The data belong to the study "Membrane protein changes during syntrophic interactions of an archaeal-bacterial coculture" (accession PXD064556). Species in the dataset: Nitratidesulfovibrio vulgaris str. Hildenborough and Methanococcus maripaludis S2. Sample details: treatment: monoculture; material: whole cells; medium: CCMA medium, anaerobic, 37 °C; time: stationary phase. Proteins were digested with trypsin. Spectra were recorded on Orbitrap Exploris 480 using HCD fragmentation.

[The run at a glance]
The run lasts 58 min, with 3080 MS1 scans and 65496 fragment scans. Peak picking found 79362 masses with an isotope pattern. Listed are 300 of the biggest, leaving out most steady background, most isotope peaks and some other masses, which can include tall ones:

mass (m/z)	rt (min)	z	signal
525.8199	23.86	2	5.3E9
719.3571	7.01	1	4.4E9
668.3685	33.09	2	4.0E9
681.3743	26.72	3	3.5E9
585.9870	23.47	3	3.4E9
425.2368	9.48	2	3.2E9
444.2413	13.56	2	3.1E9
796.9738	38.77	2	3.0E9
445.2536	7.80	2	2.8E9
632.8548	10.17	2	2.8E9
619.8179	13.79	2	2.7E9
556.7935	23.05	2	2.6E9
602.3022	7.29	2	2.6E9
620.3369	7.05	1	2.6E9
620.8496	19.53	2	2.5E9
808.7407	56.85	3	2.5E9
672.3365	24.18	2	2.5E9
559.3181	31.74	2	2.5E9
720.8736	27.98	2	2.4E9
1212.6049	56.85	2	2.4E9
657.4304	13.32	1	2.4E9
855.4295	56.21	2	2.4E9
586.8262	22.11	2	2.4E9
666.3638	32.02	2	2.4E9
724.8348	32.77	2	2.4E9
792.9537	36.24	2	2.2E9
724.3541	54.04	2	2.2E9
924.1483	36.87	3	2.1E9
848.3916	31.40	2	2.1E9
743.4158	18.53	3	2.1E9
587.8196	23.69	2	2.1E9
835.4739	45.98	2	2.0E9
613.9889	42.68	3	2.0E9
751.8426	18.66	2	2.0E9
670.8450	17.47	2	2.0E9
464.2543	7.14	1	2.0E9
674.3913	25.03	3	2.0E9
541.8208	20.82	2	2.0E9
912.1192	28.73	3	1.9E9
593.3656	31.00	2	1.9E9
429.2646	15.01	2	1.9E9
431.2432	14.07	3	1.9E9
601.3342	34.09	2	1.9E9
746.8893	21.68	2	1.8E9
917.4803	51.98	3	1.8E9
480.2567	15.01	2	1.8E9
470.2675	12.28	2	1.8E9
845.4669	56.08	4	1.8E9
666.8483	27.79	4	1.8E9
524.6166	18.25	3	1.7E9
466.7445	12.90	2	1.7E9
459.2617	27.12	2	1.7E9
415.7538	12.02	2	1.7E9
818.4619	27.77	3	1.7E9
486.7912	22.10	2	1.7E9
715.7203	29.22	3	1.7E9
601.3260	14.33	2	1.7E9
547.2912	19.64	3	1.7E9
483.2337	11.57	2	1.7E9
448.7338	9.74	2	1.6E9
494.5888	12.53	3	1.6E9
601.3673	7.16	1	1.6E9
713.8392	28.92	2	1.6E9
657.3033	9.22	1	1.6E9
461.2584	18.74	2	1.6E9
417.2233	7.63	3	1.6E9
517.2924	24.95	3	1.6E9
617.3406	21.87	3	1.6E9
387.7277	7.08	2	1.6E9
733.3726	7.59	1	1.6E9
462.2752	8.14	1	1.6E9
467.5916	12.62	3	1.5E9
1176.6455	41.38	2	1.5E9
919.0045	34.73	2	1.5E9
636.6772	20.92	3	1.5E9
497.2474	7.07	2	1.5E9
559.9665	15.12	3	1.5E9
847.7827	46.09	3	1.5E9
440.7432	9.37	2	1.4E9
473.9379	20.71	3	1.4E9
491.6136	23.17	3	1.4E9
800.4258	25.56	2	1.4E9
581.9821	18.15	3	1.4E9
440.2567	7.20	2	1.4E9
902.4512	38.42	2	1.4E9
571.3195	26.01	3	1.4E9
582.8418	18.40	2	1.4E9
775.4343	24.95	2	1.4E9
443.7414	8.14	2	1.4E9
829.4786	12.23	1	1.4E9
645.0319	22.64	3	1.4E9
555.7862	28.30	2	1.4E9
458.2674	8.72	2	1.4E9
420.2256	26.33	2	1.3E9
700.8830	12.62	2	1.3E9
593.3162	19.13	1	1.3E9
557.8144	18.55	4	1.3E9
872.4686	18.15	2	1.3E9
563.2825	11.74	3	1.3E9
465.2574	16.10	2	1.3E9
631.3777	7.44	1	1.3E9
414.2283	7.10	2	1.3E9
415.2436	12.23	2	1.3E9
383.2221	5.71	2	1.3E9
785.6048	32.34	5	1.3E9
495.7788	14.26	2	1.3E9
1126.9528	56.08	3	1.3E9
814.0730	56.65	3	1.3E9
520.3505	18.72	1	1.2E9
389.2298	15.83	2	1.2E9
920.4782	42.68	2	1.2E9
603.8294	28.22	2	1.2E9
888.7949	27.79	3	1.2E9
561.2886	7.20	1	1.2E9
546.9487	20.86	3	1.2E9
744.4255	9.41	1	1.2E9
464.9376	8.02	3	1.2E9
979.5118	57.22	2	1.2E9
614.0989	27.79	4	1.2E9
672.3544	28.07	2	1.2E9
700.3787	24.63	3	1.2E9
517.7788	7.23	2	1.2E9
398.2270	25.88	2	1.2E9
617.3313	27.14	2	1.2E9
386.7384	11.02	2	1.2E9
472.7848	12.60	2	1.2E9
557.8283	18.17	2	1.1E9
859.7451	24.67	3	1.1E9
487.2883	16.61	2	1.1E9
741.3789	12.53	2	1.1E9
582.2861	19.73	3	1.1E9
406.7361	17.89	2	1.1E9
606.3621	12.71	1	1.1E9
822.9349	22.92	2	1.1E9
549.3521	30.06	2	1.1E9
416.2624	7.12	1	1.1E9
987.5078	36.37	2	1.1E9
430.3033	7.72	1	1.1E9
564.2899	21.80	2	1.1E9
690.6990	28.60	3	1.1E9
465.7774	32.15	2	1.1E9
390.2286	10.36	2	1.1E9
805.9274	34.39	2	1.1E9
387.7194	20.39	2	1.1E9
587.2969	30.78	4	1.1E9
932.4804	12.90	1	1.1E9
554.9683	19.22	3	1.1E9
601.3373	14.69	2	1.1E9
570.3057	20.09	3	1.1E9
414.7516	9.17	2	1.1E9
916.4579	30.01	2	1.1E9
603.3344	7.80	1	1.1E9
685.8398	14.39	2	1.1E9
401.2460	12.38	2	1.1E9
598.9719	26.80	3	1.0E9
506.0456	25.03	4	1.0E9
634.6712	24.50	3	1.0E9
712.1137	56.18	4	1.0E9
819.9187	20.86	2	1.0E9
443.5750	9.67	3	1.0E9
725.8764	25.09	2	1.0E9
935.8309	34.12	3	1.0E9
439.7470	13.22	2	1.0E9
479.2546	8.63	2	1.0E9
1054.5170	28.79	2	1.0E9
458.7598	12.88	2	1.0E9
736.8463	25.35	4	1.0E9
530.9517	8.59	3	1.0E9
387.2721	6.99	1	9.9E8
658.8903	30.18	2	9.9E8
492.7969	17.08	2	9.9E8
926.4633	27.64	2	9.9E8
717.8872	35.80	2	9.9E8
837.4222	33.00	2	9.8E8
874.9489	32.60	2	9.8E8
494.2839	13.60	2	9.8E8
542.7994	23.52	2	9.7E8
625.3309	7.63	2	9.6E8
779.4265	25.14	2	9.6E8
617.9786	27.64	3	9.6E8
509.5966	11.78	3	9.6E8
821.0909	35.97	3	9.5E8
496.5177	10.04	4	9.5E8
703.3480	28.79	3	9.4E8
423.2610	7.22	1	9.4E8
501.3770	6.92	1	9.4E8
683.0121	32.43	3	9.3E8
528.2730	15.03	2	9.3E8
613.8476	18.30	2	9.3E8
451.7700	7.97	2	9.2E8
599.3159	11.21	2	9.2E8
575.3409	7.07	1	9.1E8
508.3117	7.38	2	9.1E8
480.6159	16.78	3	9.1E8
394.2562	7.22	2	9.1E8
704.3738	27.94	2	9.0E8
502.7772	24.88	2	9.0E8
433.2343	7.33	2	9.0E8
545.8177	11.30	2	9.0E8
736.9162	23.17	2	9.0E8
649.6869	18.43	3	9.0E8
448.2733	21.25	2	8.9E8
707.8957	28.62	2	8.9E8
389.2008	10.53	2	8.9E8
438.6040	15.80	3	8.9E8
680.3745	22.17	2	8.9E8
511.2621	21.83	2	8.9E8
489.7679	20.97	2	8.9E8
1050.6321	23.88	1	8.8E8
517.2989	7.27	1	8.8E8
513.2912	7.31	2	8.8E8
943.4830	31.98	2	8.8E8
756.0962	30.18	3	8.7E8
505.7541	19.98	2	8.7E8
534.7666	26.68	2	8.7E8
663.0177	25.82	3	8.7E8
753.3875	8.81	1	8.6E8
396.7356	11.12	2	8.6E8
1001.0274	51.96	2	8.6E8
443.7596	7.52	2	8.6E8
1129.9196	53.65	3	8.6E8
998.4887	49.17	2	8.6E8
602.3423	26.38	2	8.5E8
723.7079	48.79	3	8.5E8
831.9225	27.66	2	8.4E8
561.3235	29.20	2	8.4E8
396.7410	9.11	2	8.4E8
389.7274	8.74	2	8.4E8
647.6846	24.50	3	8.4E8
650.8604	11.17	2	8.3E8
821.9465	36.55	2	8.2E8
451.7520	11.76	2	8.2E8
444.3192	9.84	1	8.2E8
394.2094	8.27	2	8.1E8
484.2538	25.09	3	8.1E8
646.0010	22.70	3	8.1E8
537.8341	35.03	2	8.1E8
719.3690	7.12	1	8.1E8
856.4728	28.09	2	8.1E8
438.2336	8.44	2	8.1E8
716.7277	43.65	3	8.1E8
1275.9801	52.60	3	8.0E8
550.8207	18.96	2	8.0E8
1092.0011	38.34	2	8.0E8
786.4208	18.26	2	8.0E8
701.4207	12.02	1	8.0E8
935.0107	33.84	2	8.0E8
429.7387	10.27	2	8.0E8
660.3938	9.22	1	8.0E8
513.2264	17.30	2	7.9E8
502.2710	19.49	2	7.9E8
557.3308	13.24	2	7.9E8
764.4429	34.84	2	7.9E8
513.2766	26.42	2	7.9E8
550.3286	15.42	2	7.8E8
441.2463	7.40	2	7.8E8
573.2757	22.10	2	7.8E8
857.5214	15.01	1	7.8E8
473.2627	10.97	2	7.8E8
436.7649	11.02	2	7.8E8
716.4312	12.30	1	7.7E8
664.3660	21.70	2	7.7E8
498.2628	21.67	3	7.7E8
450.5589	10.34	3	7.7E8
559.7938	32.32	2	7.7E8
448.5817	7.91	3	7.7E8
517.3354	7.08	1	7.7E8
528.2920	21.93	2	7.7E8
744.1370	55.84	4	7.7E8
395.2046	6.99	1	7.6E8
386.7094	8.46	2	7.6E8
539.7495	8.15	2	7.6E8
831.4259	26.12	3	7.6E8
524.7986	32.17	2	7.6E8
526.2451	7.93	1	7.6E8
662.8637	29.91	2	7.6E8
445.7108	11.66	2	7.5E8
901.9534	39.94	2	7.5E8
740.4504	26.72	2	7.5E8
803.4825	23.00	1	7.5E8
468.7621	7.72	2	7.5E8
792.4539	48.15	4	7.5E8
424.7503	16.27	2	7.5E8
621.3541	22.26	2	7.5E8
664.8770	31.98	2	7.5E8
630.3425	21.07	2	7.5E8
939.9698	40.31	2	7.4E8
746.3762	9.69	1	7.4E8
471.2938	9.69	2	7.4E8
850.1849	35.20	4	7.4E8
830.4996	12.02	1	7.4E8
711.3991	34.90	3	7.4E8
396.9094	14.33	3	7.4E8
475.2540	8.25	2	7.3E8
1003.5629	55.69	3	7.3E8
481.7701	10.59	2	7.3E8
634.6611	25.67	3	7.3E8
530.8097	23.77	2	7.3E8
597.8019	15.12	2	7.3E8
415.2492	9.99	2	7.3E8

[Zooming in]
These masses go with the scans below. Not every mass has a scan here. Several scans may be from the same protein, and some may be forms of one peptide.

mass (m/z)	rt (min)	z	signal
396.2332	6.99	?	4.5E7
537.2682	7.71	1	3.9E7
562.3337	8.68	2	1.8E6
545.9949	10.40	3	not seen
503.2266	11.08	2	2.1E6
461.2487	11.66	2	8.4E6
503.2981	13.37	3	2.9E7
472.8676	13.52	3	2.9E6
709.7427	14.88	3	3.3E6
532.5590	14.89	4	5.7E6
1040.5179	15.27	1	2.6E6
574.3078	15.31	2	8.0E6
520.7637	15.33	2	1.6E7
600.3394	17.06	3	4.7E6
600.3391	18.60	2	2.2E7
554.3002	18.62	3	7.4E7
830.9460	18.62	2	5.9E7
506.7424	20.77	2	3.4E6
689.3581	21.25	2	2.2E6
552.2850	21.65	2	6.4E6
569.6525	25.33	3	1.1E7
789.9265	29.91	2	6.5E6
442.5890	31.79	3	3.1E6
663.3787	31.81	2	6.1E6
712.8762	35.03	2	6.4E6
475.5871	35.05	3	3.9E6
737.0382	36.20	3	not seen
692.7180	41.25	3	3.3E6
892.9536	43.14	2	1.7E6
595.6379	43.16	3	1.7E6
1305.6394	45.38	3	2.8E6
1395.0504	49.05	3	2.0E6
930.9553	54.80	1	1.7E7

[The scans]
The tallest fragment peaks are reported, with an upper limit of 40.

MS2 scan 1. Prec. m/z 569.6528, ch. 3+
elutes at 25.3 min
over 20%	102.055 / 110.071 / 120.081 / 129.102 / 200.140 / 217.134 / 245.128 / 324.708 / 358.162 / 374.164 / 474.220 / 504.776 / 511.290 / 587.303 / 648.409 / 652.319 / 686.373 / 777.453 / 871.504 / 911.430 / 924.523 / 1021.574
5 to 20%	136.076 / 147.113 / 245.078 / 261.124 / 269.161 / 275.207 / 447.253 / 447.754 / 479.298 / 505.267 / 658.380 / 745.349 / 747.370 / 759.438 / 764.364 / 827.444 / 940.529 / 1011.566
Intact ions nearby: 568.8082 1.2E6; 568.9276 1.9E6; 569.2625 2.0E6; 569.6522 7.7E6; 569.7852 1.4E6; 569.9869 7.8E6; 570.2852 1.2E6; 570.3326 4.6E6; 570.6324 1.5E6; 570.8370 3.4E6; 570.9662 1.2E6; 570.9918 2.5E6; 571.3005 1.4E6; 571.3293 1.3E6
Match: TKDEIVPFEPYIKK
How sure: 99%
Source protein: Cation antiporter (ehbA, Q6LX83)
Annotated peaks:
| m/z | ion |
|---|---|
| 147.113 | y1 |
| 275.207 | y2 |
| 648.409 | y5 |
| 324.708 | y5^2 |
| 777.453 | y6 |
| 924.523 | y7 |
| 1021.574 | y8 |
| 511.290 | y8^2 |
| 474.220 | b4 |
| 587.303 | b5 |
| 686.373 | b6 |
| 129.102 | y1-H2O |
| 759.438 | y6-H2O |
| 658.380 | a6 |
| 217.134 | internal PF-CO |
| 245.078 | internal DE |
| 245.128 | internal PF |
| 261.124 | internal PY |
| 358.162 | internal DEI |
| 747.370 | internal PFEPYI |
| 102.055 | imm E |
| 120.081 | imm F |
| 136.076 | imm Y |

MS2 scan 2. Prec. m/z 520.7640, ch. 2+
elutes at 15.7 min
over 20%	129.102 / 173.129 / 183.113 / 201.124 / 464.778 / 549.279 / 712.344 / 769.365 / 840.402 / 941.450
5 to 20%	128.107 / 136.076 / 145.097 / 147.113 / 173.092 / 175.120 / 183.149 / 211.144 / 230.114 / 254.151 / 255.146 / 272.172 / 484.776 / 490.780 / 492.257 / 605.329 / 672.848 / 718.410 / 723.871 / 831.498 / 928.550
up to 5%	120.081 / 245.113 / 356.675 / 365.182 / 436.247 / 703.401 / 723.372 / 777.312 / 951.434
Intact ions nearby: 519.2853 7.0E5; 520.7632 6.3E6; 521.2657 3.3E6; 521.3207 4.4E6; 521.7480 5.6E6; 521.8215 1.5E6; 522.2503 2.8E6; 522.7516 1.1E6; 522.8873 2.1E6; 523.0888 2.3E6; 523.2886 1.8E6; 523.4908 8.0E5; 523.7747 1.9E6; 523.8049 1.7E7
Match: VTAGYGGYPR
How sure: 99%
Source protein: Large ribosomal subunit protein eL42 (rpl44e, Q6LWK0)
Annotated peaks:
| m/z | ion |
|---|---|
| 175.120 | y1 |
| 272.172 | y2 |
| 492.257 | y4 |
| 549.279 | y5 |
| 712.344 | y6 |
| 356.675 | y6^2 |
| 840.402 | y8 |
| 941.450 | y9 |
| 201.124 | b2 |
| 255.146 | y2-NH3 |
| 183.113 | b2-H2O |
| 254.151 | b3-H2O |
| 173.129 | a2 |
| 145.097 | internal TA-CO |
| 173.092 | internal TA |
| 230.114 | internal TAG |
| 136.076 | imm Y |

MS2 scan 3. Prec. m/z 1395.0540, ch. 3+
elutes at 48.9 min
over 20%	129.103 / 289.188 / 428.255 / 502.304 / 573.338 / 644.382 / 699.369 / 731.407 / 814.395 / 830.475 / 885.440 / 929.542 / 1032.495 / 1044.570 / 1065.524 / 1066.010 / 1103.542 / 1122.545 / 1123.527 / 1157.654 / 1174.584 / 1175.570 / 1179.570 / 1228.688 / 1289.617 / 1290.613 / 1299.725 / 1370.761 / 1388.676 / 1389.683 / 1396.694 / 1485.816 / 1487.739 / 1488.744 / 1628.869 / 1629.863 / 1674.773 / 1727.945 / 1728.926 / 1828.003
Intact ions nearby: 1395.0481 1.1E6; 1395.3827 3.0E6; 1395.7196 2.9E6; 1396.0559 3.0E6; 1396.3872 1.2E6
Match: unknown

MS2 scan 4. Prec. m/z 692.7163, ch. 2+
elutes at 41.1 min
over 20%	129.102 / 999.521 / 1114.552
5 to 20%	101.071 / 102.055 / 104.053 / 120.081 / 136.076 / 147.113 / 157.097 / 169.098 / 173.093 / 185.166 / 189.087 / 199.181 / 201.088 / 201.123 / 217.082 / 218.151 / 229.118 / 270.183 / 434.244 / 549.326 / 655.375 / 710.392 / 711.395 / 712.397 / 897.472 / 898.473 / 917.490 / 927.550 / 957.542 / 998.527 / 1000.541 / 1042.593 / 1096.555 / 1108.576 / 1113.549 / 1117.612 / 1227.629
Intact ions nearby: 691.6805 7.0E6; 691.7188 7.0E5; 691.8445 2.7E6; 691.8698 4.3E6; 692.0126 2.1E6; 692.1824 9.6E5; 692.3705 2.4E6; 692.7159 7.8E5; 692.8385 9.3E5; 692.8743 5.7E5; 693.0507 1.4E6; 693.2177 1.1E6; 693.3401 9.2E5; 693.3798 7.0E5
Match: no reliable match

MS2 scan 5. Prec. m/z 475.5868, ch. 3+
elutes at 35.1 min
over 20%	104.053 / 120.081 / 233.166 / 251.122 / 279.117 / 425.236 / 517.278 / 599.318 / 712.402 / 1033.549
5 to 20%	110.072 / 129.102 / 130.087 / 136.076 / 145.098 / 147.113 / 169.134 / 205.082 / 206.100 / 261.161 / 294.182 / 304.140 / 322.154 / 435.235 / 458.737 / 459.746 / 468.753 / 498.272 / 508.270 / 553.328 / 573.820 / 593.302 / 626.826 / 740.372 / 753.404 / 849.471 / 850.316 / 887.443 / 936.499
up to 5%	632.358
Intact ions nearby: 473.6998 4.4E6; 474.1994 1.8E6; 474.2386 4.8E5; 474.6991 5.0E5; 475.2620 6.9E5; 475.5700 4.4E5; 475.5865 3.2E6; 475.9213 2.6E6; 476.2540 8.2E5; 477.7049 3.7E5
Match: MFIPSHITGFFK
How sure: 99%
Source protein: Pantoate kinase (MMP0398, Q6M073)
Annotated peaks:
| m/z | ion |
|---|---|
| 147.113 | y1 |
| 294.182 | y2 |
| 498.272 | y4 |
| 599.318 | y5 |
| 712.402 | y6 |
| 849.471 | y7 |
| 425.236 | y7^2 |
| 936.499 | y8 |
| 468.753 | y8^2 |
| 1033.549 | y9 |
| 517.278 | y9^2 |
| 573.820 | y10^2 |
| 279.117 | b2 |
| 129.102 | y1-H2O |
| 130.087 | y1-NH3 |
| 459.746 | y8-H2O^2 |
| 508.270 | y9-H2O^2 |
| 251.122 | a2 |
| 233.166 | internal FI-CO |
| 261.161 | internal FI |
| 304.140 | internal PSH-H2O |
| 322.154 | internal PSH |
| 435.235 | internal IPSH |
| 593.302 | internal PSHITG |
| 104.053 | imm M |
| 110.072 | imm H |
| 120.081 | imm F |

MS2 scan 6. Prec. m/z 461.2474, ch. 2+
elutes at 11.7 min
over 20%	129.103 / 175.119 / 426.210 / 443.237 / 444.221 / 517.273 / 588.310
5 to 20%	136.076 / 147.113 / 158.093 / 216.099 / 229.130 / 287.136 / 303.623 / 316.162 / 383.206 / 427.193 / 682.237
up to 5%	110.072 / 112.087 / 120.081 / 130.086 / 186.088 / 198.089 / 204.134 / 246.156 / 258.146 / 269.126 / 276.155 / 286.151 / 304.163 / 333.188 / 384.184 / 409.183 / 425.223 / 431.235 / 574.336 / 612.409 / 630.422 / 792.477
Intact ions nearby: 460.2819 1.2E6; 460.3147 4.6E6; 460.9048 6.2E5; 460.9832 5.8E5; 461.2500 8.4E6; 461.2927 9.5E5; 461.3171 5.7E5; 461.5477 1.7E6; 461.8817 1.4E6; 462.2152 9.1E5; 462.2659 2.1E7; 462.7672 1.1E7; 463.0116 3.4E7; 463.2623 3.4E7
Match: unassigned

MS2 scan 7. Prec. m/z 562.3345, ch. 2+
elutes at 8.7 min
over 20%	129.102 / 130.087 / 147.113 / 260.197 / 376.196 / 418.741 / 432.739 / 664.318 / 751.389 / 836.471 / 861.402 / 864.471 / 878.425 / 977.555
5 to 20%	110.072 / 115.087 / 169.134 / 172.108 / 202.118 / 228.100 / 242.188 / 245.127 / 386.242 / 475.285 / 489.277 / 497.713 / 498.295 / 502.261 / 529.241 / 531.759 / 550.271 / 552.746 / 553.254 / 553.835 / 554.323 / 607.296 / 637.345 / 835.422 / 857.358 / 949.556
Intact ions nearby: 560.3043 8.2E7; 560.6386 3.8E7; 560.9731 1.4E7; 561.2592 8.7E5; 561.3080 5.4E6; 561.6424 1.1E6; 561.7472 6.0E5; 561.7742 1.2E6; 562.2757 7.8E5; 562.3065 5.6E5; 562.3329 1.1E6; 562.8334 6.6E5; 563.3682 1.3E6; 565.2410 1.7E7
Match: ITRHENLLK
How sure: 98%
Source protein: Pantoate kinase (MMP0398, Q6M073)
Annotated peaks:
| m/z | ion |
|---|---|
| 147.113 | y1 |
| 260.197 | y2 |
| 637.345 | b5 |
| 751.389 | b6 |
| 376.196 | b6^2 |
| 864.471 | b7 |
| 432.739 | b7^2 |
| 977.555 | b8 |
| 489.277 | b8^2 |
| 129.102 | y1-H2O |
| 130.087 | y1-NH3 |
| 242.188 | y2-H2O |
| 836.471 | a7 |
| 949.556 | a8 |
| 110.072 | imm H |

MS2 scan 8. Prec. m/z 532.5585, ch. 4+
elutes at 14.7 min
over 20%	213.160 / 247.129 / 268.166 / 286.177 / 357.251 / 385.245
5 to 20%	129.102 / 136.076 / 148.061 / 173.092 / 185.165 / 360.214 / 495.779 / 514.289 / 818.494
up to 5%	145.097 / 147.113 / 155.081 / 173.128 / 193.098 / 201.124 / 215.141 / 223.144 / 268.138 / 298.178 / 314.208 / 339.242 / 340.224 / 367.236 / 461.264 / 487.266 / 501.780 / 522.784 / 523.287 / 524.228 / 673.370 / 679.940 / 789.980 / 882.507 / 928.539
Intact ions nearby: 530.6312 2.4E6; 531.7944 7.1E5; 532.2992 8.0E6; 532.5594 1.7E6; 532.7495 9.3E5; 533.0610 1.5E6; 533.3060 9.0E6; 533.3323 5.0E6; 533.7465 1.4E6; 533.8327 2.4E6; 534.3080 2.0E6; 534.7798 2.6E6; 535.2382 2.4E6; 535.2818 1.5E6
Match: VTAGYGGYPRPLPGGAKPIKK
How sure: 90%
Source protein: Large ribosomal subunit protein eL42 (rpl44e, Q6LWK0)
Annotated peaks:
| m/z | ion |
|---|---|
| 147.113 | y1 |
| 679.940 | y13^2 |
| 789.980 | y15^2 |
| 818.494 | y16^2 |
| 928.539 | y18^2 |
| 201.124 | b2 |
| 129.102 | y1-H2O |
| 173.128 | a2 |
| 136.076 | imm Y |

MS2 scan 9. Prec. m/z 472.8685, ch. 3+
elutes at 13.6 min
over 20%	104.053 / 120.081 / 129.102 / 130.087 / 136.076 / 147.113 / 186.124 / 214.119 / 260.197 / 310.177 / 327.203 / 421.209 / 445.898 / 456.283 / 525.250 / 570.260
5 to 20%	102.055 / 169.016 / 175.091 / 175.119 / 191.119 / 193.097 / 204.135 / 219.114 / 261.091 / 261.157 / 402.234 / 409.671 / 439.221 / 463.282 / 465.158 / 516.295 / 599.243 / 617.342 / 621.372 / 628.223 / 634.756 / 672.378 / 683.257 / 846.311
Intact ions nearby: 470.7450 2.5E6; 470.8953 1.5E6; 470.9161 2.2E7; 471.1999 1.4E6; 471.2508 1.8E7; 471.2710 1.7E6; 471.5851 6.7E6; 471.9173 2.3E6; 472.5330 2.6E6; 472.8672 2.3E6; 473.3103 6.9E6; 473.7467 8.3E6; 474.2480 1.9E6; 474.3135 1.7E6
Match: unknown

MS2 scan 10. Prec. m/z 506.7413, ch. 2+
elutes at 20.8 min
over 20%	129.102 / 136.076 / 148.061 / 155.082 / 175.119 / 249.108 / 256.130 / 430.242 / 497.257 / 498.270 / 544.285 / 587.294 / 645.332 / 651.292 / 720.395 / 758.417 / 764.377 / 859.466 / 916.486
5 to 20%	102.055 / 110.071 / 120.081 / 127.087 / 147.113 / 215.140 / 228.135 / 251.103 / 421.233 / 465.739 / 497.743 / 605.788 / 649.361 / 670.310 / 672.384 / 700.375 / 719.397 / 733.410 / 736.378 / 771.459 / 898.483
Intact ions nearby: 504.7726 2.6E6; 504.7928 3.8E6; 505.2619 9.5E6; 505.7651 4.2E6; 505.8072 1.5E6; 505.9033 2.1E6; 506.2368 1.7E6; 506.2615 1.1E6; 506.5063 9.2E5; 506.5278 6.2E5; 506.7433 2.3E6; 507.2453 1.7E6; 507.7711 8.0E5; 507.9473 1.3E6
Match: ARM[Oxidation]FELTE
How sure: 45%
Source protein: Large ribosomal subunit protein eL42 (rpl44e, Q6LWK0), if the peptide is right
Annotated peaks:
| m/z | ion |
|---|---|
| 148.061 | y1 |
| 249.108 | y2 |
| 651.292 | b5 |
| 764.377 | b6 |
| 587.294 | b5-CH4SO |
| 700.375 | b6-CH4SO |
| 736.378 | a6 |
| 497.743 | precursor-H2O^2 |
| 102.055 | imm E |
| 120.081 | imm F |

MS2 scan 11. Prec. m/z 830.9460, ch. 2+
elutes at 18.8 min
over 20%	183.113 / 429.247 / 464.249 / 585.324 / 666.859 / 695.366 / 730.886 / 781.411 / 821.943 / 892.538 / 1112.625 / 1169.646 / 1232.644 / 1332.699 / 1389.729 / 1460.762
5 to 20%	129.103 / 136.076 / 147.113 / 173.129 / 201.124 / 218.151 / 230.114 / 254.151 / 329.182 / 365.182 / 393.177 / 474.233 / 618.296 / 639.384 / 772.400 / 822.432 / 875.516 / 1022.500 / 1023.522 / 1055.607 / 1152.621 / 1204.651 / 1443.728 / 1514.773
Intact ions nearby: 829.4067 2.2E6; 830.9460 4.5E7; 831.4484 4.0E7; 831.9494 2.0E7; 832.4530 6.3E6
Against scan 8, this peptide measures about 466.33 Da lighter. Shared peaks include that scan's b2 and y1. Moved by the same mass, divided by the ion's charge: scan 8's y16^2 to 585.324 (y12^2 here), y18^2 to 695.366 (y14^2 here).
Match: VTAGYGGYPRPLPGGAK
How sure: 99%
Source protein: Large ribosomal subunit protein eL42 (rpl44e, Q6LWK0)
Annotated peaks:
| m/z | ion |
|---|---|
| 147.113 | y1 |
| 218.151 | y2 |
| 429.247 | y5 |
| 639.384 | y7 |
| 892.538 | y9 |
| 1055.607 | y10 |
| 1112.625 | y11 |
| 1169.646 | y12 |
| 585.324 | y12^2 |
| 1332.699 | y13 |
| 666.859 | y13^2 |
| 1389.729 | y14 |
| 695.366 | y14^2 |
| 1460.762 | y15 |
| 730.886 | y15^2 |
| 781.411 | y16^2 |
| 201.124 | b2 |
| 329.182 | b4 |
| 1022.500 | b10 |
| 1232.644 | b12 |
| 1443.728 | b15 |
| 1514.773 | b16 |
| 129.103 | y1-H2O |
| 875.516 | y9-NH3 |
| 1152.621 | y12-NH3 |
| 772.400 | y16-H2O^2 |
| 183.113 | b2-H2O |
| 254.151 | b3-H2O |
| 474.233 | b5-H2O |
| 173.129 | a2 |
| 1204.651 | a12 |
| 821.943 | precursor-H2O^2 |
| 822.432 | precursor-NH3^2 |
| 230.114 | internal TAG |
| 393.177 | internal TAGY |
| 136.076 | imm Y |

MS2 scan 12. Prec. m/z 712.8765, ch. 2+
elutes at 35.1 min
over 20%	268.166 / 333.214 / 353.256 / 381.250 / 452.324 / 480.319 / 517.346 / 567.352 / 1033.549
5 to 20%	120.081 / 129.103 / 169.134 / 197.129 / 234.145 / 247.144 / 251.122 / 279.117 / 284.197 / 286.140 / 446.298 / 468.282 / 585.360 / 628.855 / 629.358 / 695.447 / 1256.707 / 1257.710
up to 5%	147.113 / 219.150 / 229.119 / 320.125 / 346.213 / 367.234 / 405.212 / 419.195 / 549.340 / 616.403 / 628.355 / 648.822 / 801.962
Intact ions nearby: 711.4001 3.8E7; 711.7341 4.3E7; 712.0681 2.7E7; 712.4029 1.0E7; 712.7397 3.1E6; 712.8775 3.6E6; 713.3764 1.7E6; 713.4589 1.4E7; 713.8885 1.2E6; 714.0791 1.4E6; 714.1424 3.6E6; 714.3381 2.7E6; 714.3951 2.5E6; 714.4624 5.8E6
Same neutral mass as scan 5, at another charge and at about the same time. Recurring here: scan 5's b2, y1 and y9.
Match: MFIPSHITGFFK
How sure: 90%
Source protein: Pantoate kinase (MMP0398, Q6M073)
Annotated peaks:
| m/z | ion |
|---|---|
| 147.113 | y1 |
| 1033.549 | y9 |
| 279.117 | b2 |
| 129.103 | y1-H2O |
| 251.122 | a2 |
| 120.081 | imm F |

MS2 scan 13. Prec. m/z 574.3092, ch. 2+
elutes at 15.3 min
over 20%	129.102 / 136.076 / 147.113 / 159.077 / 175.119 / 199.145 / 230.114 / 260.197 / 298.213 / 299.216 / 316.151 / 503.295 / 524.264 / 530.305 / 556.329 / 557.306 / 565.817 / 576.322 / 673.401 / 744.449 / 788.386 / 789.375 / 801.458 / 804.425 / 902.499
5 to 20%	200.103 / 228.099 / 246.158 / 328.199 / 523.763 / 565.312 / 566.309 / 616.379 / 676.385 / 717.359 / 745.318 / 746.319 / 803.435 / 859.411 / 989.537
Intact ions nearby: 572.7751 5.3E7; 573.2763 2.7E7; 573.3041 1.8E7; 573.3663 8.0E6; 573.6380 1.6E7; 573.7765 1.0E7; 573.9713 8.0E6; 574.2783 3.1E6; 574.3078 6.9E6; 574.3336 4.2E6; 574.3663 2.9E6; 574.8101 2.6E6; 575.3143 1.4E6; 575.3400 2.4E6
Match: TGSTGAGITLNR
How sure: 99%
Source protein: Pantoate kinase (MMP0398, Q6M073)
Annotated peaks:
| m/z | ion |
|---|---|
| 175.119 | y1 |
| 503.295 | y4 |
| 616.379 | y5 |
| 673.401 | y6 |
| 801.458 | y8 |
| 902.499 | y9 |
| 989.537 | y10 |
| 159.077 | b2 |
| 328.199 | y6-H2O^2 |
| 228.099 | b3-H2O |
| 230.114 | internal TGA |

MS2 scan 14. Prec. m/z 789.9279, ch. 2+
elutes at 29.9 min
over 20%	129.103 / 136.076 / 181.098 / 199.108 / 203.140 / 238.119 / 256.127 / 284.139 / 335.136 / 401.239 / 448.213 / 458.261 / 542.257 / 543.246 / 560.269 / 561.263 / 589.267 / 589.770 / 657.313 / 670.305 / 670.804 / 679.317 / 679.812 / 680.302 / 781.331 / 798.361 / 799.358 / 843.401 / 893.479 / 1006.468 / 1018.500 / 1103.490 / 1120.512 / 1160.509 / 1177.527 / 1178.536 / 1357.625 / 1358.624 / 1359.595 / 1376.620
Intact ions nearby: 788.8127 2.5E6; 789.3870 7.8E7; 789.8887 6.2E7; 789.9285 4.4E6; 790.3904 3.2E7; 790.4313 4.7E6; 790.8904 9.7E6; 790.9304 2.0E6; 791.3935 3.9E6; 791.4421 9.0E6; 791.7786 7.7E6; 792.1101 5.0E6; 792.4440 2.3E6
Match: TKDEIVPFEPYIK
How sure: 60%
Source protein: Cation antiporter (ehbA, Q6LX83), if the peptide is right
Annotated peaks:
| m/z | ion |
|---|---|
| 893.479 | y7 |
| 129.103 | y1-H2O |
| 136.076 | imm Y |

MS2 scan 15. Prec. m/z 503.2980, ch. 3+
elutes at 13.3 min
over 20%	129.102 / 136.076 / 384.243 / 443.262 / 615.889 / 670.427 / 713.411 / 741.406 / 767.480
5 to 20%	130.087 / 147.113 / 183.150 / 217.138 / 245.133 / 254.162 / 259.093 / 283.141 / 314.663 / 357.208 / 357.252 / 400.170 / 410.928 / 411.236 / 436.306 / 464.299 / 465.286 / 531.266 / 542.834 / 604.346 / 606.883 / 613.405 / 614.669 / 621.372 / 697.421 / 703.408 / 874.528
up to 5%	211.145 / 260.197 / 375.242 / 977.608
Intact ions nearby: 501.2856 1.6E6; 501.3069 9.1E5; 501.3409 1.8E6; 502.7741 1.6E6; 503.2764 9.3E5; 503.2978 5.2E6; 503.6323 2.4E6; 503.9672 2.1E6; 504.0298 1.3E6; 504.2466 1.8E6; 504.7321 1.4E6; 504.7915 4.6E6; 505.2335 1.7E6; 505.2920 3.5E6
Match: GGYPRPLPGGAKPIK
How sure: 99%
Source protein: Large ribosomal subunit protein eL42 (rpl44e, Q6LWK0)
Annotated peaks:
| m/z | ion |
|---|---|
| 147.113 | y1 |
| 260.197 | y2 |
| 357.252 | y3 |
| 613.405 | y6 |
| 670.427 | y7 |
| 767.480 | y8 |
| 384.243 | y8^2 |
| 977.608 | y10 |
| 615.889 | y12^2 |
| 410.928 | y12^3 |
| 697.421 | y13^2 |
| 465.286 | y13^3 |
| 531.266 | b5 |
| 314.663 | b6^2 |
| 741.406 | b7 |
| 129.102 | y1-H2O |
| 130.087 | y1-NH3 |
| 713.411 | a7 |
| 183.150 | internal PL-CO |
| 211.145 | internal PL |
| 254.162 | internal PR |
| 283.141 | internal PGGA |
| 411.236 | internal PGGAK |
| 464.299 | internal PRPL |
| 136.076 | imm Y |

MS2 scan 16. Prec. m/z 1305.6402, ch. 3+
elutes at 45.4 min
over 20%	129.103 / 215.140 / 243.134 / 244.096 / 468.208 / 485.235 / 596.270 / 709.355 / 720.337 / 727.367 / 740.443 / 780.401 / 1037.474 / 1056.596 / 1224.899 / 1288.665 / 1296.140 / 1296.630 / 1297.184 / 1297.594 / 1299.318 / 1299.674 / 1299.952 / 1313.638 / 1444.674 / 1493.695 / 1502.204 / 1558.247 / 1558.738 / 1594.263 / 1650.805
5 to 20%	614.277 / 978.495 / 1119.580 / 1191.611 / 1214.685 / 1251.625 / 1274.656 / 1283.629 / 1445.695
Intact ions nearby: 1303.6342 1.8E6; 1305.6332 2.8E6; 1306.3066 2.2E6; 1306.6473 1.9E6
Match: no peptide assigned

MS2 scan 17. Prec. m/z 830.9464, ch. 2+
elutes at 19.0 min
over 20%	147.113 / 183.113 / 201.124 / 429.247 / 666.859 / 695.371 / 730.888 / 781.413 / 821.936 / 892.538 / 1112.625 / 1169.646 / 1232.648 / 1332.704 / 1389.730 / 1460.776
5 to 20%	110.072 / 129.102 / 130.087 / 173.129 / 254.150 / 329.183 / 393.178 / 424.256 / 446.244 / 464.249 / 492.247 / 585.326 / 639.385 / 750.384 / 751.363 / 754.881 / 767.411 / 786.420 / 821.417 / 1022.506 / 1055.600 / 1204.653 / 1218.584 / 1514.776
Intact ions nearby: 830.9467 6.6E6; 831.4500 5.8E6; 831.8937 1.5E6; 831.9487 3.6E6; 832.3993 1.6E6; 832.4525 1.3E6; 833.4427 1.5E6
Same precursor as scan 11 and at about the same time. Shared peaks include that scan's y12^2, y13, y13^2, y14, y14^2, y15, y15^2 and y16^2.
Match: VTAGYGGYPRPLPGGAK
How sure: 99%
Source protein: Large ribosomal subunit protein eL42 (rpl44e, Q6LWK0)
Annotated peaks:
| m/z | ion |
|---|---|
| 147.113 | y1 |
| 429.247 | y5 |
| 639.385 | y7 |
| 892.538 | y9 |
| 1055.600 | y10 |
| 1112.625 | y11 |
| 1169.646 | y12 |
| 585.326 | y12^2 |
| 1332.704 | y13 |
| 666.859 | y13^2 |
| 1389.730 | y14 |
| 695.371 | y14^2 |
| 1460.776 | y15 |
| 730.888 | y15^2 |
| 781.413 | y16^2 |
| 201.124 | b2 |
| 329.183 | b4 |
| 492.247 | b5 |
| 1022.506 | b10 |
| 1232.648 | b12 |
| 1514.776 | b16 |
| 129.102 | y1-H2O |
| 130.087 | y1-NH3 |
| 183.113 | b2-H2O |
| 254.150 | b3-H2O |
| 173.129 | a2 |
| 464.249 | a5 |
| 1204.653 | a12 |
| 821.936 | precursor-H2O^2 |
| 393.178 | internal TAGY |

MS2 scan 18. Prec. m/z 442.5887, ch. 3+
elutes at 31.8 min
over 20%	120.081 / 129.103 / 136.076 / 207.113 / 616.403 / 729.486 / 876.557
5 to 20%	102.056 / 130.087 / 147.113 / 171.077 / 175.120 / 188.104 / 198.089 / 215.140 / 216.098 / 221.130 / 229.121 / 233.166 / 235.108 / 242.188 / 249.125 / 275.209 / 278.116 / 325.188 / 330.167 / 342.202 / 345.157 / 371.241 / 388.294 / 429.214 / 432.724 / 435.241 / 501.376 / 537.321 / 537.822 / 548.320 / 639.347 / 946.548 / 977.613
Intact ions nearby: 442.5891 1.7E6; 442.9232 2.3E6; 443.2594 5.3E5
Match: AYNTFIDILKK
How sure: 99%
Source protein: UPF0254 protein MMP0935 (MMP0935, Q6LYQ3)
Annotated peaks:
| m/z | ion |
|---|---|
| 147.113 | y1 |
| 275.209 | y2 |
| 388.294 | y3 |
| 501.376 | y4 |
| 616.403 | y5 |
| 729.486 | y6 |
| 876.557 | y7 |
| 977.613 | y8 |
| 235.108 | b2 |
| 129.103 | y1-H2O |
| 130.087 | y1-NH3 |
| 537.321 | y9-H2O^2 |
| 537.822 | y9-NH3^2 |
| 207.113 | a2 |
| 188.104 | internal NT-CO |
| 198.089 | internal NT-H2O |
| 216.098 | internal NT |
| 221.130 | internal TF-CO |
| 229.121 | internal ID |
| 242.188 | internal LK |
| 249.125 | internal TF |
| 278.116 | internal YN |
| 342.202 | internal IDI |
| 120.081 | imm F |
| 136.076 | imm Y |

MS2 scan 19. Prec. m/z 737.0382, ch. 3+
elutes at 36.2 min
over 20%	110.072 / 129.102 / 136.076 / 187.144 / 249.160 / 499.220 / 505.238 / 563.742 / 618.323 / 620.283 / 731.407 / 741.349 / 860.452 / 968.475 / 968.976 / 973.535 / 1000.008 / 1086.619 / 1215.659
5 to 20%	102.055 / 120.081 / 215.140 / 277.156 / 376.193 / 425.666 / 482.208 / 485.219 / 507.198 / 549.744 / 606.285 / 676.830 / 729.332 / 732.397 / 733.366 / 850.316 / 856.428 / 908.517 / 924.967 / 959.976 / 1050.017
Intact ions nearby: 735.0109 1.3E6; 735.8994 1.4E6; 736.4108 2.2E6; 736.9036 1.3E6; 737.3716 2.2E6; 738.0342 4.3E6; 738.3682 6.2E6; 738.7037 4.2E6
Match: unknown

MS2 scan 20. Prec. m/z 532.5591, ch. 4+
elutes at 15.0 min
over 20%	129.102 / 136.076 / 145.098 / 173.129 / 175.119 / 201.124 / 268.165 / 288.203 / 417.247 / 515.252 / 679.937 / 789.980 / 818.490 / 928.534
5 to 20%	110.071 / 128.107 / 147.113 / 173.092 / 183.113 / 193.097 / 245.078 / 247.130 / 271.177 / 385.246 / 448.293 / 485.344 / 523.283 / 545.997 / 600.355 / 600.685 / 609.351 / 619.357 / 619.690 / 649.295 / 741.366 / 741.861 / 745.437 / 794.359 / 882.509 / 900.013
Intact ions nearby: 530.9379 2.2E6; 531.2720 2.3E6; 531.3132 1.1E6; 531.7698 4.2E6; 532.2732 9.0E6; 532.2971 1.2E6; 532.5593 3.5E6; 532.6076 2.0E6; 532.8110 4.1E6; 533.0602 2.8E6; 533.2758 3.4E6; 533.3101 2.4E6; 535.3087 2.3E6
Same precursor as scan 8 and at about the same time. Shared peaks include scan 8's b2, y1, y13^2, y15^2, y16^2 and y18^2.
Match: VTAGYGGYPRPLPGGAKPIKK
How sure: 90%
Source protein: Large ribosomal subunit protein eL42 (rpl44e, Q6LWK0)
Annotated peaks:
| m/z | ion |
|---|---|
| 147.113 | y1 |
| 485.344 | y4 |
| 448.293 | y9^2 |
| 679.937 | y13^2 |
| 789.980 | y15^2 |
| 818.490 | y16^2 |
| 545.997 | y16^3 |
| 900.013 | y17^2 |
| 600.355 | y17^3 |
| 928.534 | y18^2 |
| 619.357 | y18^3 |
| 201.124 | b2 |
| 129.102 | y1-H2O |
| 183.113 | b2-H2O |
| 173.129 | a2 |
| 145.098 | internal TA-CO |
| 173.092 | internal TA |
| 268.165 | internal LPG |
| 136.076 | imm Y |
| 600.685 | y17^3 13C |
| 619.690 | y18^3 13C |

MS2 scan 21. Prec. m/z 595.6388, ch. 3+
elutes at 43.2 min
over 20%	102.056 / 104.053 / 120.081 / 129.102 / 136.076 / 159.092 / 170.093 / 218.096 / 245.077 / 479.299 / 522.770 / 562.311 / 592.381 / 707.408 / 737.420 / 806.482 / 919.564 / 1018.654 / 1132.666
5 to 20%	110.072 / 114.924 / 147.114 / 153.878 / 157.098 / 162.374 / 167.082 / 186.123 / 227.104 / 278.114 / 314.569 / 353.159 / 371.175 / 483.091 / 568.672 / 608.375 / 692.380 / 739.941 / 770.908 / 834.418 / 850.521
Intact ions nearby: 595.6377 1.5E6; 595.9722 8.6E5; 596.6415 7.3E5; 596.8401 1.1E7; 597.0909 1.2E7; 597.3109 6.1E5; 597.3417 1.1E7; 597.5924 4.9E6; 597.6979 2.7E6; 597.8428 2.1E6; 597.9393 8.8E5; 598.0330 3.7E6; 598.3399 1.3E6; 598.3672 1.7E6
Match: NMDEYNVLVDIFGKK
How sure: 99%
Source protein: Pantoate kinase (MMP0398, Q6M073)
Annotated peaks:
| m/z | ion |
|---|---|
| 147.114 | y1 |
| 479.299 | y4 |
| 592.381 | y5 |
| 707.408 | y6 |
| 806.482 | y7 |
| 919.564 | y8 |
| 1132.666 | y10 |
| 129.102 | y1-H2O |
| 218.096 | a2 |
| 186.123 | internal GK |
| 245.077 | internal DE |
| 278.114 | internal YN |
| 102.056 | imm E |
| 104.053 | imm M |
| 120.081 | imm F |
| 136.076 | imm Y |

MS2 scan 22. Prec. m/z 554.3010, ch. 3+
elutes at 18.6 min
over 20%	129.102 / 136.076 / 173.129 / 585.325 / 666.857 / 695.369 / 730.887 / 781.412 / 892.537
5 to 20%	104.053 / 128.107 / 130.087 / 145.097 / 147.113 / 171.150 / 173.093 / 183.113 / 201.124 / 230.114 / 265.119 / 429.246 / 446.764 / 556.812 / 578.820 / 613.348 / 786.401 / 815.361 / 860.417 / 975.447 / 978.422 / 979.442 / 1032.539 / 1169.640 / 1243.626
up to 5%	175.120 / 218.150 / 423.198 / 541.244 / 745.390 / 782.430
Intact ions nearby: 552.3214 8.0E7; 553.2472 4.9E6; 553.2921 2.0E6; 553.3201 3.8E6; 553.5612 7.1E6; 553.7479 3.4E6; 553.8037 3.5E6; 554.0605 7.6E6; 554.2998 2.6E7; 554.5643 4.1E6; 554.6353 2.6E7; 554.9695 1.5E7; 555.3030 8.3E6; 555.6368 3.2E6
The same neutral mass as scan 17, at another charge and at about the same time. The peaks in common include that scan's y5, y9, y12, y12^2, y13^2, y14^2, y15^2 and y16^2.
Match: VTAGYGGYPRPLPGGAK
How sure: 99%
Source protein: Large ribosomal subunit protein eL42 (rpl44e, Q6LWK0)
Annotated peaks:
| m/z | ion |
|---|---|
| 147.113 | y1 |
| 218.150 | y2 |
| 429.246 | y5 |
| 892.537 | y9 |
| 556.812 | y11^2 |
| 1169.640 | y12 |
| 585.325 | y12^2 |
| 666.857 | y13^2 |
| 695.369 | y14^2 |
| 730.887 | y15^2 |
| 781.412 | y16^2 |
| 201.124 | b2 |
| 129.102 | y1-H2O |
| 130.087 | y1-NH3 |
| 183.113 | b2-H2O |
| 173.129 | a2 |
| 145.097 | internal TA-CO |
| 173.093 | internal TA |
| 230.114 | internal TAG |
| 136.076 | imm Y |

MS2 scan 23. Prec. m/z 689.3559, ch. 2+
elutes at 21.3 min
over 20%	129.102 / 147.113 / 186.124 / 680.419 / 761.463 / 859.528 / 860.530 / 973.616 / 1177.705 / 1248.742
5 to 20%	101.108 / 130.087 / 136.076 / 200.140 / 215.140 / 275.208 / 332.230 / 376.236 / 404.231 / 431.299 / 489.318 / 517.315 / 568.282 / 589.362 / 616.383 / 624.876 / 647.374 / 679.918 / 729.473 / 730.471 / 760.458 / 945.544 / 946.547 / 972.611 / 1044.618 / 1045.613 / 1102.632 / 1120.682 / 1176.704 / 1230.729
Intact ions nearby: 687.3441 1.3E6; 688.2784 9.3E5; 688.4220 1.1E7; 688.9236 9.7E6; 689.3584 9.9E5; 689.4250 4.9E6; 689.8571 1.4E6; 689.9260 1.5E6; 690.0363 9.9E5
Match: AYNQENDILVAK
How sure: 60%
Source protein: UPF0254 protein MMP0935 (MMP0935, Q6LYQ3), if the peptide is right
Annotated peaks:
| m/z | ion |
|---|---|
| 147.113 | y1 |
| 129.102 | y1-H2O |
| 130.087 | y1-NH3 |
| 101.108 | imm K |
| 136.076 | imm Y |
Further peaks fit a co-eluting peptide: KAGFIVLSEVGKK (2+, m/z 688.42): b2 200.140, y2 275.208, y3 332.230, b4 404.231, y4 431.299, b5 517.315, b6 616.383, y6 647.374, y7 760.458, y8 859.528, b9 945.544, y9 972.611, y11 1176.704

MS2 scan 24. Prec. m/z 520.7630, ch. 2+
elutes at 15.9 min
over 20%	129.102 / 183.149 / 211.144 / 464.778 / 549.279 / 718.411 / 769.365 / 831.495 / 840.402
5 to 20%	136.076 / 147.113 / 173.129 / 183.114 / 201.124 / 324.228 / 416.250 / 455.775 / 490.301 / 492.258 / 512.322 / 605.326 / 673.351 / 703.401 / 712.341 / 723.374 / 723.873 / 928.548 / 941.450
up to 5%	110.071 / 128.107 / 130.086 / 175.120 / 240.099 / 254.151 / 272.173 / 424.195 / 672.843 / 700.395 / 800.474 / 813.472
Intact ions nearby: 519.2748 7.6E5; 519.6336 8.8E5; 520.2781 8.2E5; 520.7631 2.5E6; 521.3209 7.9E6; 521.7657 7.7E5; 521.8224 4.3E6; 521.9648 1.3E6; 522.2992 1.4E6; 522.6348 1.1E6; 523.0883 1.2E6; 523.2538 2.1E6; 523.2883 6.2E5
Same precursor as scan 2 and at about the same time. The peaks in common include scan 2's b2, y1, y2, y4, y5, y6, y8 and y9.
Match: VTAGYGGYPR
How sure: 99%
Source protein: Large ribosomal subunit protein eL42 (rpl44e, Q6LWK0)
Annotated peaks:
| m/z | ion |
|---|---|
| 175.120 | y1 |
| 272.173 | y2 |
| 492.258 | y4 |
| 549.279 | y5 |
| 712.341 | y6 |
| 840.402 | y8 |
| 941.450 | y9 |
| 201.124 | b2 |
| 183.114 | b2-H2O |
| 254.151 | b3-H2O |
| 173.129 | a2 |
| 136.076 | imm Y |

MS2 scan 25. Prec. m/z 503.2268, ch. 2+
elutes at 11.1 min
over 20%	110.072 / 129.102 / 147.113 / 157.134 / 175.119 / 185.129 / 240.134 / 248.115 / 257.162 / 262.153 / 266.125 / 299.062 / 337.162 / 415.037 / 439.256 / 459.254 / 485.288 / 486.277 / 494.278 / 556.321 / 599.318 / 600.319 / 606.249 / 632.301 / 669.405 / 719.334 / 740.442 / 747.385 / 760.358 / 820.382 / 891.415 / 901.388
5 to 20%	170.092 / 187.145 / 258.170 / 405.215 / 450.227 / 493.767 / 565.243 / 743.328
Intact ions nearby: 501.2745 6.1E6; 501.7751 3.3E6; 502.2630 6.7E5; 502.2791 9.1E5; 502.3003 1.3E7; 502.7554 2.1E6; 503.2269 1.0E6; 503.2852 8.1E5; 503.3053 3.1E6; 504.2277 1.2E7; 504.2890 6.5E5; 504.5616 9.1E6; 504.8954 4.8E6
Match: NMQNDIDR
How sure: 90%
Source protein: Pantoate kinase (MMP0398, Q6M073)
Annotated peaks:
| m/z | ion |
|---|---|
| 175.119 | y1 |
| 632.301 | y5 |
| 760.358 | y6 |
| 891.415 | y7 |
| 743.328 | y6-NH3 |

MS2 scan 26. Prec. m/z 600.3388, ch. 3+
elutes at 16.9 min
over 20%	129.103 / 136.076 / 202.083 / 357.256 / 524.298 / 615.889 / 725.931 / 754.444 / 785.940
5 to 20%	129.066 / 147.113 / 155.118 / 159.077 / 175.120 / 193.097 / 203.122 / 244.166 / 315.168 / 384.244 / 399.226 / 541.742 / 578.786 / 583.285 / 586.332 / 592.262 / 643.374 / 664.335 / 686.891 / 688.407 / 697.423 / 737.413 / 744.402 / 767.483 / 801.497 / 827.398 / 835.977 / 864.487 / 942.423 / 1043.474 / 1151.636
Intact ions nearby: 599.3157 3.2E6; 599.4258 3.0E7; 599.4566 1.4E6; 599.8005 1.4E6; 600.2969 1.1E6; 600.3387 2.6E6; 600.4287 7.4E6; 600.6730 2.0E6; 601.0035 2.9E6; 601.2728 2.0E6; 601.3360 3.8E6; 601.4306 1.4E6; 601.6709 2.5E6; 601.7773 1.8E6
Compared with scan 15, the neutral mass is about 291.12 Da heavier. Recurring here: that scan's y1, y8, y8^2, y12^2 and y13^2.
Match: AGYGGYPRPLPGGAKPIK
How sure: 99%
Source protein: Large ribosomal subunit protein eL42 (rpl44e, Q6LWK0)
Annotated peaks:
| m/z | ion |
|---|---|
| 147.113 | y1 |
| 767.483 | y8 |
| 384.244 | y8^2 |
| 615.889 | y12^2 |
| 697.423 | y13^2 |
| 725.931 | y14^2 |
| 754.444 | y15^2 |
| 835.977 | y16^2 |
| 864.487 | y17^2 |
| 129.066 | b2 |
| 129.103 | y1-H2O |
| 136.076 | imm Y |

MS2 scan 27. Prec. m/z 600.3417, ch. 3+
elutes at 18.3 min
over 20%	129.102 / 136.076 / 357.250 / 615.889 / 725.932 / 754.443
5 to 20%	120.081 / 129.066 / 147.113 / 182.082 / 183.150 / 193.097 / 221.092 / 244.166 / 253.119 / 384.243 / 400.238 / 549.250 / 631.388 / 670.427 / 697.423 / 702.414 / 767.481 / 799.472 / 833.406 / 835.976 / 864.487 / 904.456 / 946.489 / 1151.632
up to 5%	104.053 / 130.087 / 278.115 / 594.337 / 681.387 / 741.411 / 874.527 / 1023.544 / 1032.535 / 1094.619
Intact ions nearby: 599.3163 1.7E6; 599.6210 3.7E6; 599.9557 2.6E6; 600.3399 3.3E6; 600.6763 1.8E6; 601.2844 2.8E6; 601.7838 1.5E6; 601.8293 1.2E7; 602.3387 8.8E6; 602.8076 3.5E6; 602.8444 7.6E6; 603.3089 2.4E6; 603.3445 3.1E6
The same precursor as scan 26. Shared peaks include that scan's y8, y8^2, y12^2, y13^2, y14^2, y15^2, y16^2 and y17^2.
Match: AGYGGYPRPLPGGAKPIK
How sure: 99%
Source protein: Large ribosomal subunit protein eL42 (rpl44e, Q6LWK0)
Annotated peaks:
| m/z | ion |
|---|---|
| 147.113 | y1 |
| 357.250 | y3 |
| 670.427 | y7 |
| 767.481 | y8 |
| 384.243 | y8^2 |
| 615.889 | y12^2 |
| 697.423 | y13^2 |
| 725.932 | y14^2 |
| 754.443 | y15^2 |
| 835.976 | y16^2 |
| 864.487 | y17^2 |
| 129.066 | b2 |
| 1032.535 | b10 |
| 129.102 | y1-H2O |
| 130.087 | y1-NH3 |
| 594.337 | precursor-H2O^3 |
| 193.097 | internal GY-CO |
| 221.092 | internal GY |
| 278.115 | internal GYG |
| 136.076 | imm Y |

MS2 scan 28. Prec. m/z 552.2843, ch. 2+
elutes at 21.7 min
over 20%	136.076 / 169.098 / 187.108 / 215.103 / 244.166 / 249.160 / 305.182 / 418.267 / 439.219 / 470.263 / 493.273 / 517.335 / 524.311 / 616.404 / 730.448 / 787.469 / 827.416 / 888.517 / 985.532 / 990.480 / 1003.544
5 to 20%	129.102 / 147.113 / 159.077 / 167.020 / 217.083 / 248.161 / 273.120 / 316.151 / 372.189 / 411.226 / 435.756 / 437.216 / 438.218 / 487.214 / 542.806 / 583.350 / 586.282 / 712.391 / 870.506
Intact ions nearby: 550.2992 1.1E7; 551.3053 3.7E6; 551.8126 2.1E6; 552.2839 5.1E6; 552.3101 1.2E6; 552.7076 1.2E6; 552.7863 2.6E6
Match: IYDEIPEPK
How sure: 99%
Source protein: Energy conserving hydrogenase B small subunit (ehbM, Q6LWT4)
Annotated peaks:
| m/z | ion |
|---|---|
| 147.113 | y1 |
| 244.166 | y2 |
| 470.263 | y4 |
| 583.350 | y5 |
| 712.391 | y6 |
| 827.416 | y7 |
| 990.480 | y8 |
| 129.102 | y1-H2O |
| 249.160 | a2 |
| 136.076 | imm Y |

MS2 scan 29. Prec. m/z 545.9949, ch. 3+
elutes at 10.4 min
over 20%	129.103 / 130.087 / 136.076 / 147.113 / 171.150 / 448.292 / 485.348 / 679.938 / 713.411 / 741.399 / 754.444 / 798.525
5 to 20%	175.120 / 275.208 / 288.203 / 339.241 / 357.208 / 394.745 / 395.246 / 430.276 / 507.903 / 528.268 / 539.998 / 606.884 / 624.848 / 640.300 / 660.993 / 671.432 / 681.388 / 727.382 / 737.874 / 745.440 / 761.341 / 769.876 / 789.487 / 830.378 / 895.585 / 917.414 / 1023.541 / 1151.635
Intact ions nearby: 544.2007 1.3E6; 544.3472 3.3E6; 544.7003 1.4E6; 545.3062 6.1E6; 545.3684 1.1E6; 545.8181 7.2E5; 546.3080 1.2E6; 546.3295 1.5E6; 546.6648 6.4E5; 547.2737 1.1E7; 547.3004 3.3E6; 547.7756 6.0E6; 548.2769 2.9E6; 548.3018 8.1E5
Compared with scan 15, this peptide measures about 128.09 Da heavier. Shared peaks include scan 15's b7 and y1. Shifted by that mass, divided by the ion's charge: that scan's y3 to 485.348 (y4 here), y7 to 798.525 (y8 here), y8 to 895.585 (y9 here), y8^2 to 448.292 (y9^2 here), y12^2 to 679.938 (y13^2 here).
Match: GGYPRPLPGGAKPIKK
How sure: 99%
Source protein: Large ribosomal subunit protein eL42 (rpl44e, Q6LWK0)
Annotated peaks:
| m/z | ion |
|---|---|
| 147.113 | y1 |
| 275.208 | y2 |
| 485.348 | y4 |
| 798.525 | y8 |
| 895.585 | y9 |
| 448.292 | y9^2 |
| 679.938 | y13^2 |
| 741.399 | b7 |
| 1023.541 | b11 |
| 1151.635 | b12 |
| 624.848 | b13^2 |
| 681.388 | b14^2 |
| 745.440 | b15^2 |
| 129.103 | y1-H2O |
| 130.087 | y1-NH3 |
| 671.432 | y13-NH3^2 |
| 713.411 | a7 |
| 539.998 | precursor-H2O^3 |
| 339.241 | internal KPI |
| 136.076 | imm Y |

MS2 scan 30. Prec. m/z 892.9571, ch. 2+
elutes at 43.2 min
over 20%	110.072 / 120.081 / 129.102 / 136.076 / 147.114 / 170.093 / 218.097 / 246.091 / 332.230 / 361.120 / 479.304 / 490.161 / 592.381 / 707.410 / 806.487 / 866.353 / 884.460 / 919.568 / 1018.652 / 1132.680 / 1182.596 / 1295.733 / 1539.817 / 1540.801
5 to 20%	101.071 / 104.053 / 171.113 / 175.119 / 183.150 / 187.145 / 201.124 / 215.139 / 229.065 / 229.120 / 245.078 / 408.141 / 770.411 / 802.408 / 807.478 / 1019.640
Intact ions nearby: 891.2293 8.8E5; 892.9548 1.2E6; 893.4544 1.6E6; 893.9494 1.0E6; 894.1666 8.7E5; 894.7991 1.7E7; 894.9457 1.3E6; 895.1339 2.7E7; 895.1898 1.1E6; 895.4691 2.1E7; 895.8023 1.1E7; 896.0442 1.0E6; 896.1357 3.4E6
The same neutral mass as scan 21, in a different charge state and at about the same time. The peaks in common include that scan's y1, y4, y5, y6, y7, y8 and y10.
Match: NMDEYNVLVDIFGKK
How sure: 99%
Source protein: Pantoate kinase (MMP0398, Q6M073)
Annotated peaks:
| m/z | ion |
|---|---|
| 147.114 | y1 |
| 332.230 | y3 |
| 479.304 | y4 |
| 592.381 | y5 |
| 707.410 | y6 |
| 806.487 | y7 |
| 919.568 | y8 |
| 1018.652 | y9 |
| 1132.680 | y10 |
| 1295.733 | y11 |
| 1539.817 | y13 |
| 770.411 | y13^2 |
| 246.091 | b2 |
| 361.120 | b3 |
| 490.161 | b4 |
| 866.353 | b7 |
| 129.102 | y1-H2O |
| 229.065 | b2-NH3 |
| 218.097 | a2 |
| 201.124 | internal DI-CO |
| 229.120 | internal DI |
| 245.078 | internal DE |
| 408.141 | internal DEY |
| 104.053 | imm M |
| 120.081 | imm F |
| 136.076 | imm Y |

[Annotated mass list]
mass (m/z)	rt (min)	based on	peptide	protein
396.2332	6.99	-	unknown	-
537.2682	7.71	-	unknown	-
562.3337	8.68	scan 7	ITRHENLLK	Pantoate kinase (Q6M073)
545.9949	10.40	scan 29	GGYPRPLPGGAKPIKK	rpl44e
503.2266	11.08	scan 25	NMQNDIDR	Pantoate kinase (Q6M073)
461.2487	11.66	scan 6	unknown	-
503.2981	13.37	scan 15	GGYPRPLPGGAKPIK	rpl44e
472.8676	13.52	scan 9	unknown	-
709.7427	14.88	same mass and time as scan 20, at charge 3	VTAGYGGYPRPLPGGAKPIKK	rpl44e
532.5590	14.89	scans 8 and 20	VTAGYGGYPRPLPGGAKPIKK	rpl44e
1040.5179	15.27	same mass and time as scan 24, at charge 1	VTAGYGGYPR	rpl44e
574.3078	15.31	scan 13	TGSTGAGITLNR	Pantoate kinase (Q6M073)
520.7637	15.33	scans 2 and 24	VTAGYGGYPR	rpl44e
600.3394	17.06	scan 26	AGYGGYPRPLPGGAKPIK	rpl44e
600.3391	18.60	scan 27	AGYGGYPRPLPGGAKPIK	rpl44e
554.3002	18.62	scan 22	VTAGYGGYPRPLPGGAK	rpl44e
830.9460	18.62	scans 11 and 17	VTAGYGGYPRPLPGGAK	rpl44e
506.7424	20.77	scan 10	ARM[Oxidation]FELTE (only a guess)	rpl44e, if the peptide is right
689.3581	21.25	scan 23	AYNQENDILVAK (uncertain)	MMP0935, if the peptide is right
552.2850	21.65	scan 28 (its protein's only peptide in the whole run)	IYDEIPEPK	ehbM (rests on one peptide)
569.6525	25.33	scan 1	TKDEIVPFEPYIKK	ehbA
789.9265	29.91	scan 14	TKDEIVPFEPYIK (uncertain)	ehbA, if the peptide is right
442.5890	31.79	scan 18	AYNTFIDILKK	MMP0935
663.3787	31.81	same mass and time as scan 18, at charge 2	AYNTFIDILKK	MMP0935
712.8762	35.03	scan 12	MFIPSHITGFFK	Pantoate kinase (Q6M073)
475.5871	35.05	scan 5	MFIPSHITGFFK	Pantoate kinase (Q6M073)
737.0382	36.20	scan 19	unknown	-
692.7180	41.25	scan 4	unknown	-
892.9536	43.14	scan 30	NMDEYNVLVDIFGKK	Pantoate kinase (Q6M073)
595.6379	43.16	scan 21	NMDEYNVLVDIFGKK	Pantoate kinase (Q6M073)
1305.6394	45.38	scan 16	unknown	-
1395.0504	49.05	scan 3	unknown	-
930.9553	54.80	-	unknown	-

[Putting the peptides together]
- Scans 2, 8, 11, 15, 17, 20, 22, 24, 26, 27 and 29: 6 peptides of Large ribosomal subunit protein eL42 (rpl44e, Q6LWK0). These scans cover residues 43-63 of its 93 residues. Scan 10 may belong here too.
- Scans 5, 7, 12, 13, 21, 25 and 30: 5 peptides of Pantoate kinase (MMP0398, Q6M073). These scans cover residues 1-33, 109-116 and 175-189 of its 290 residues.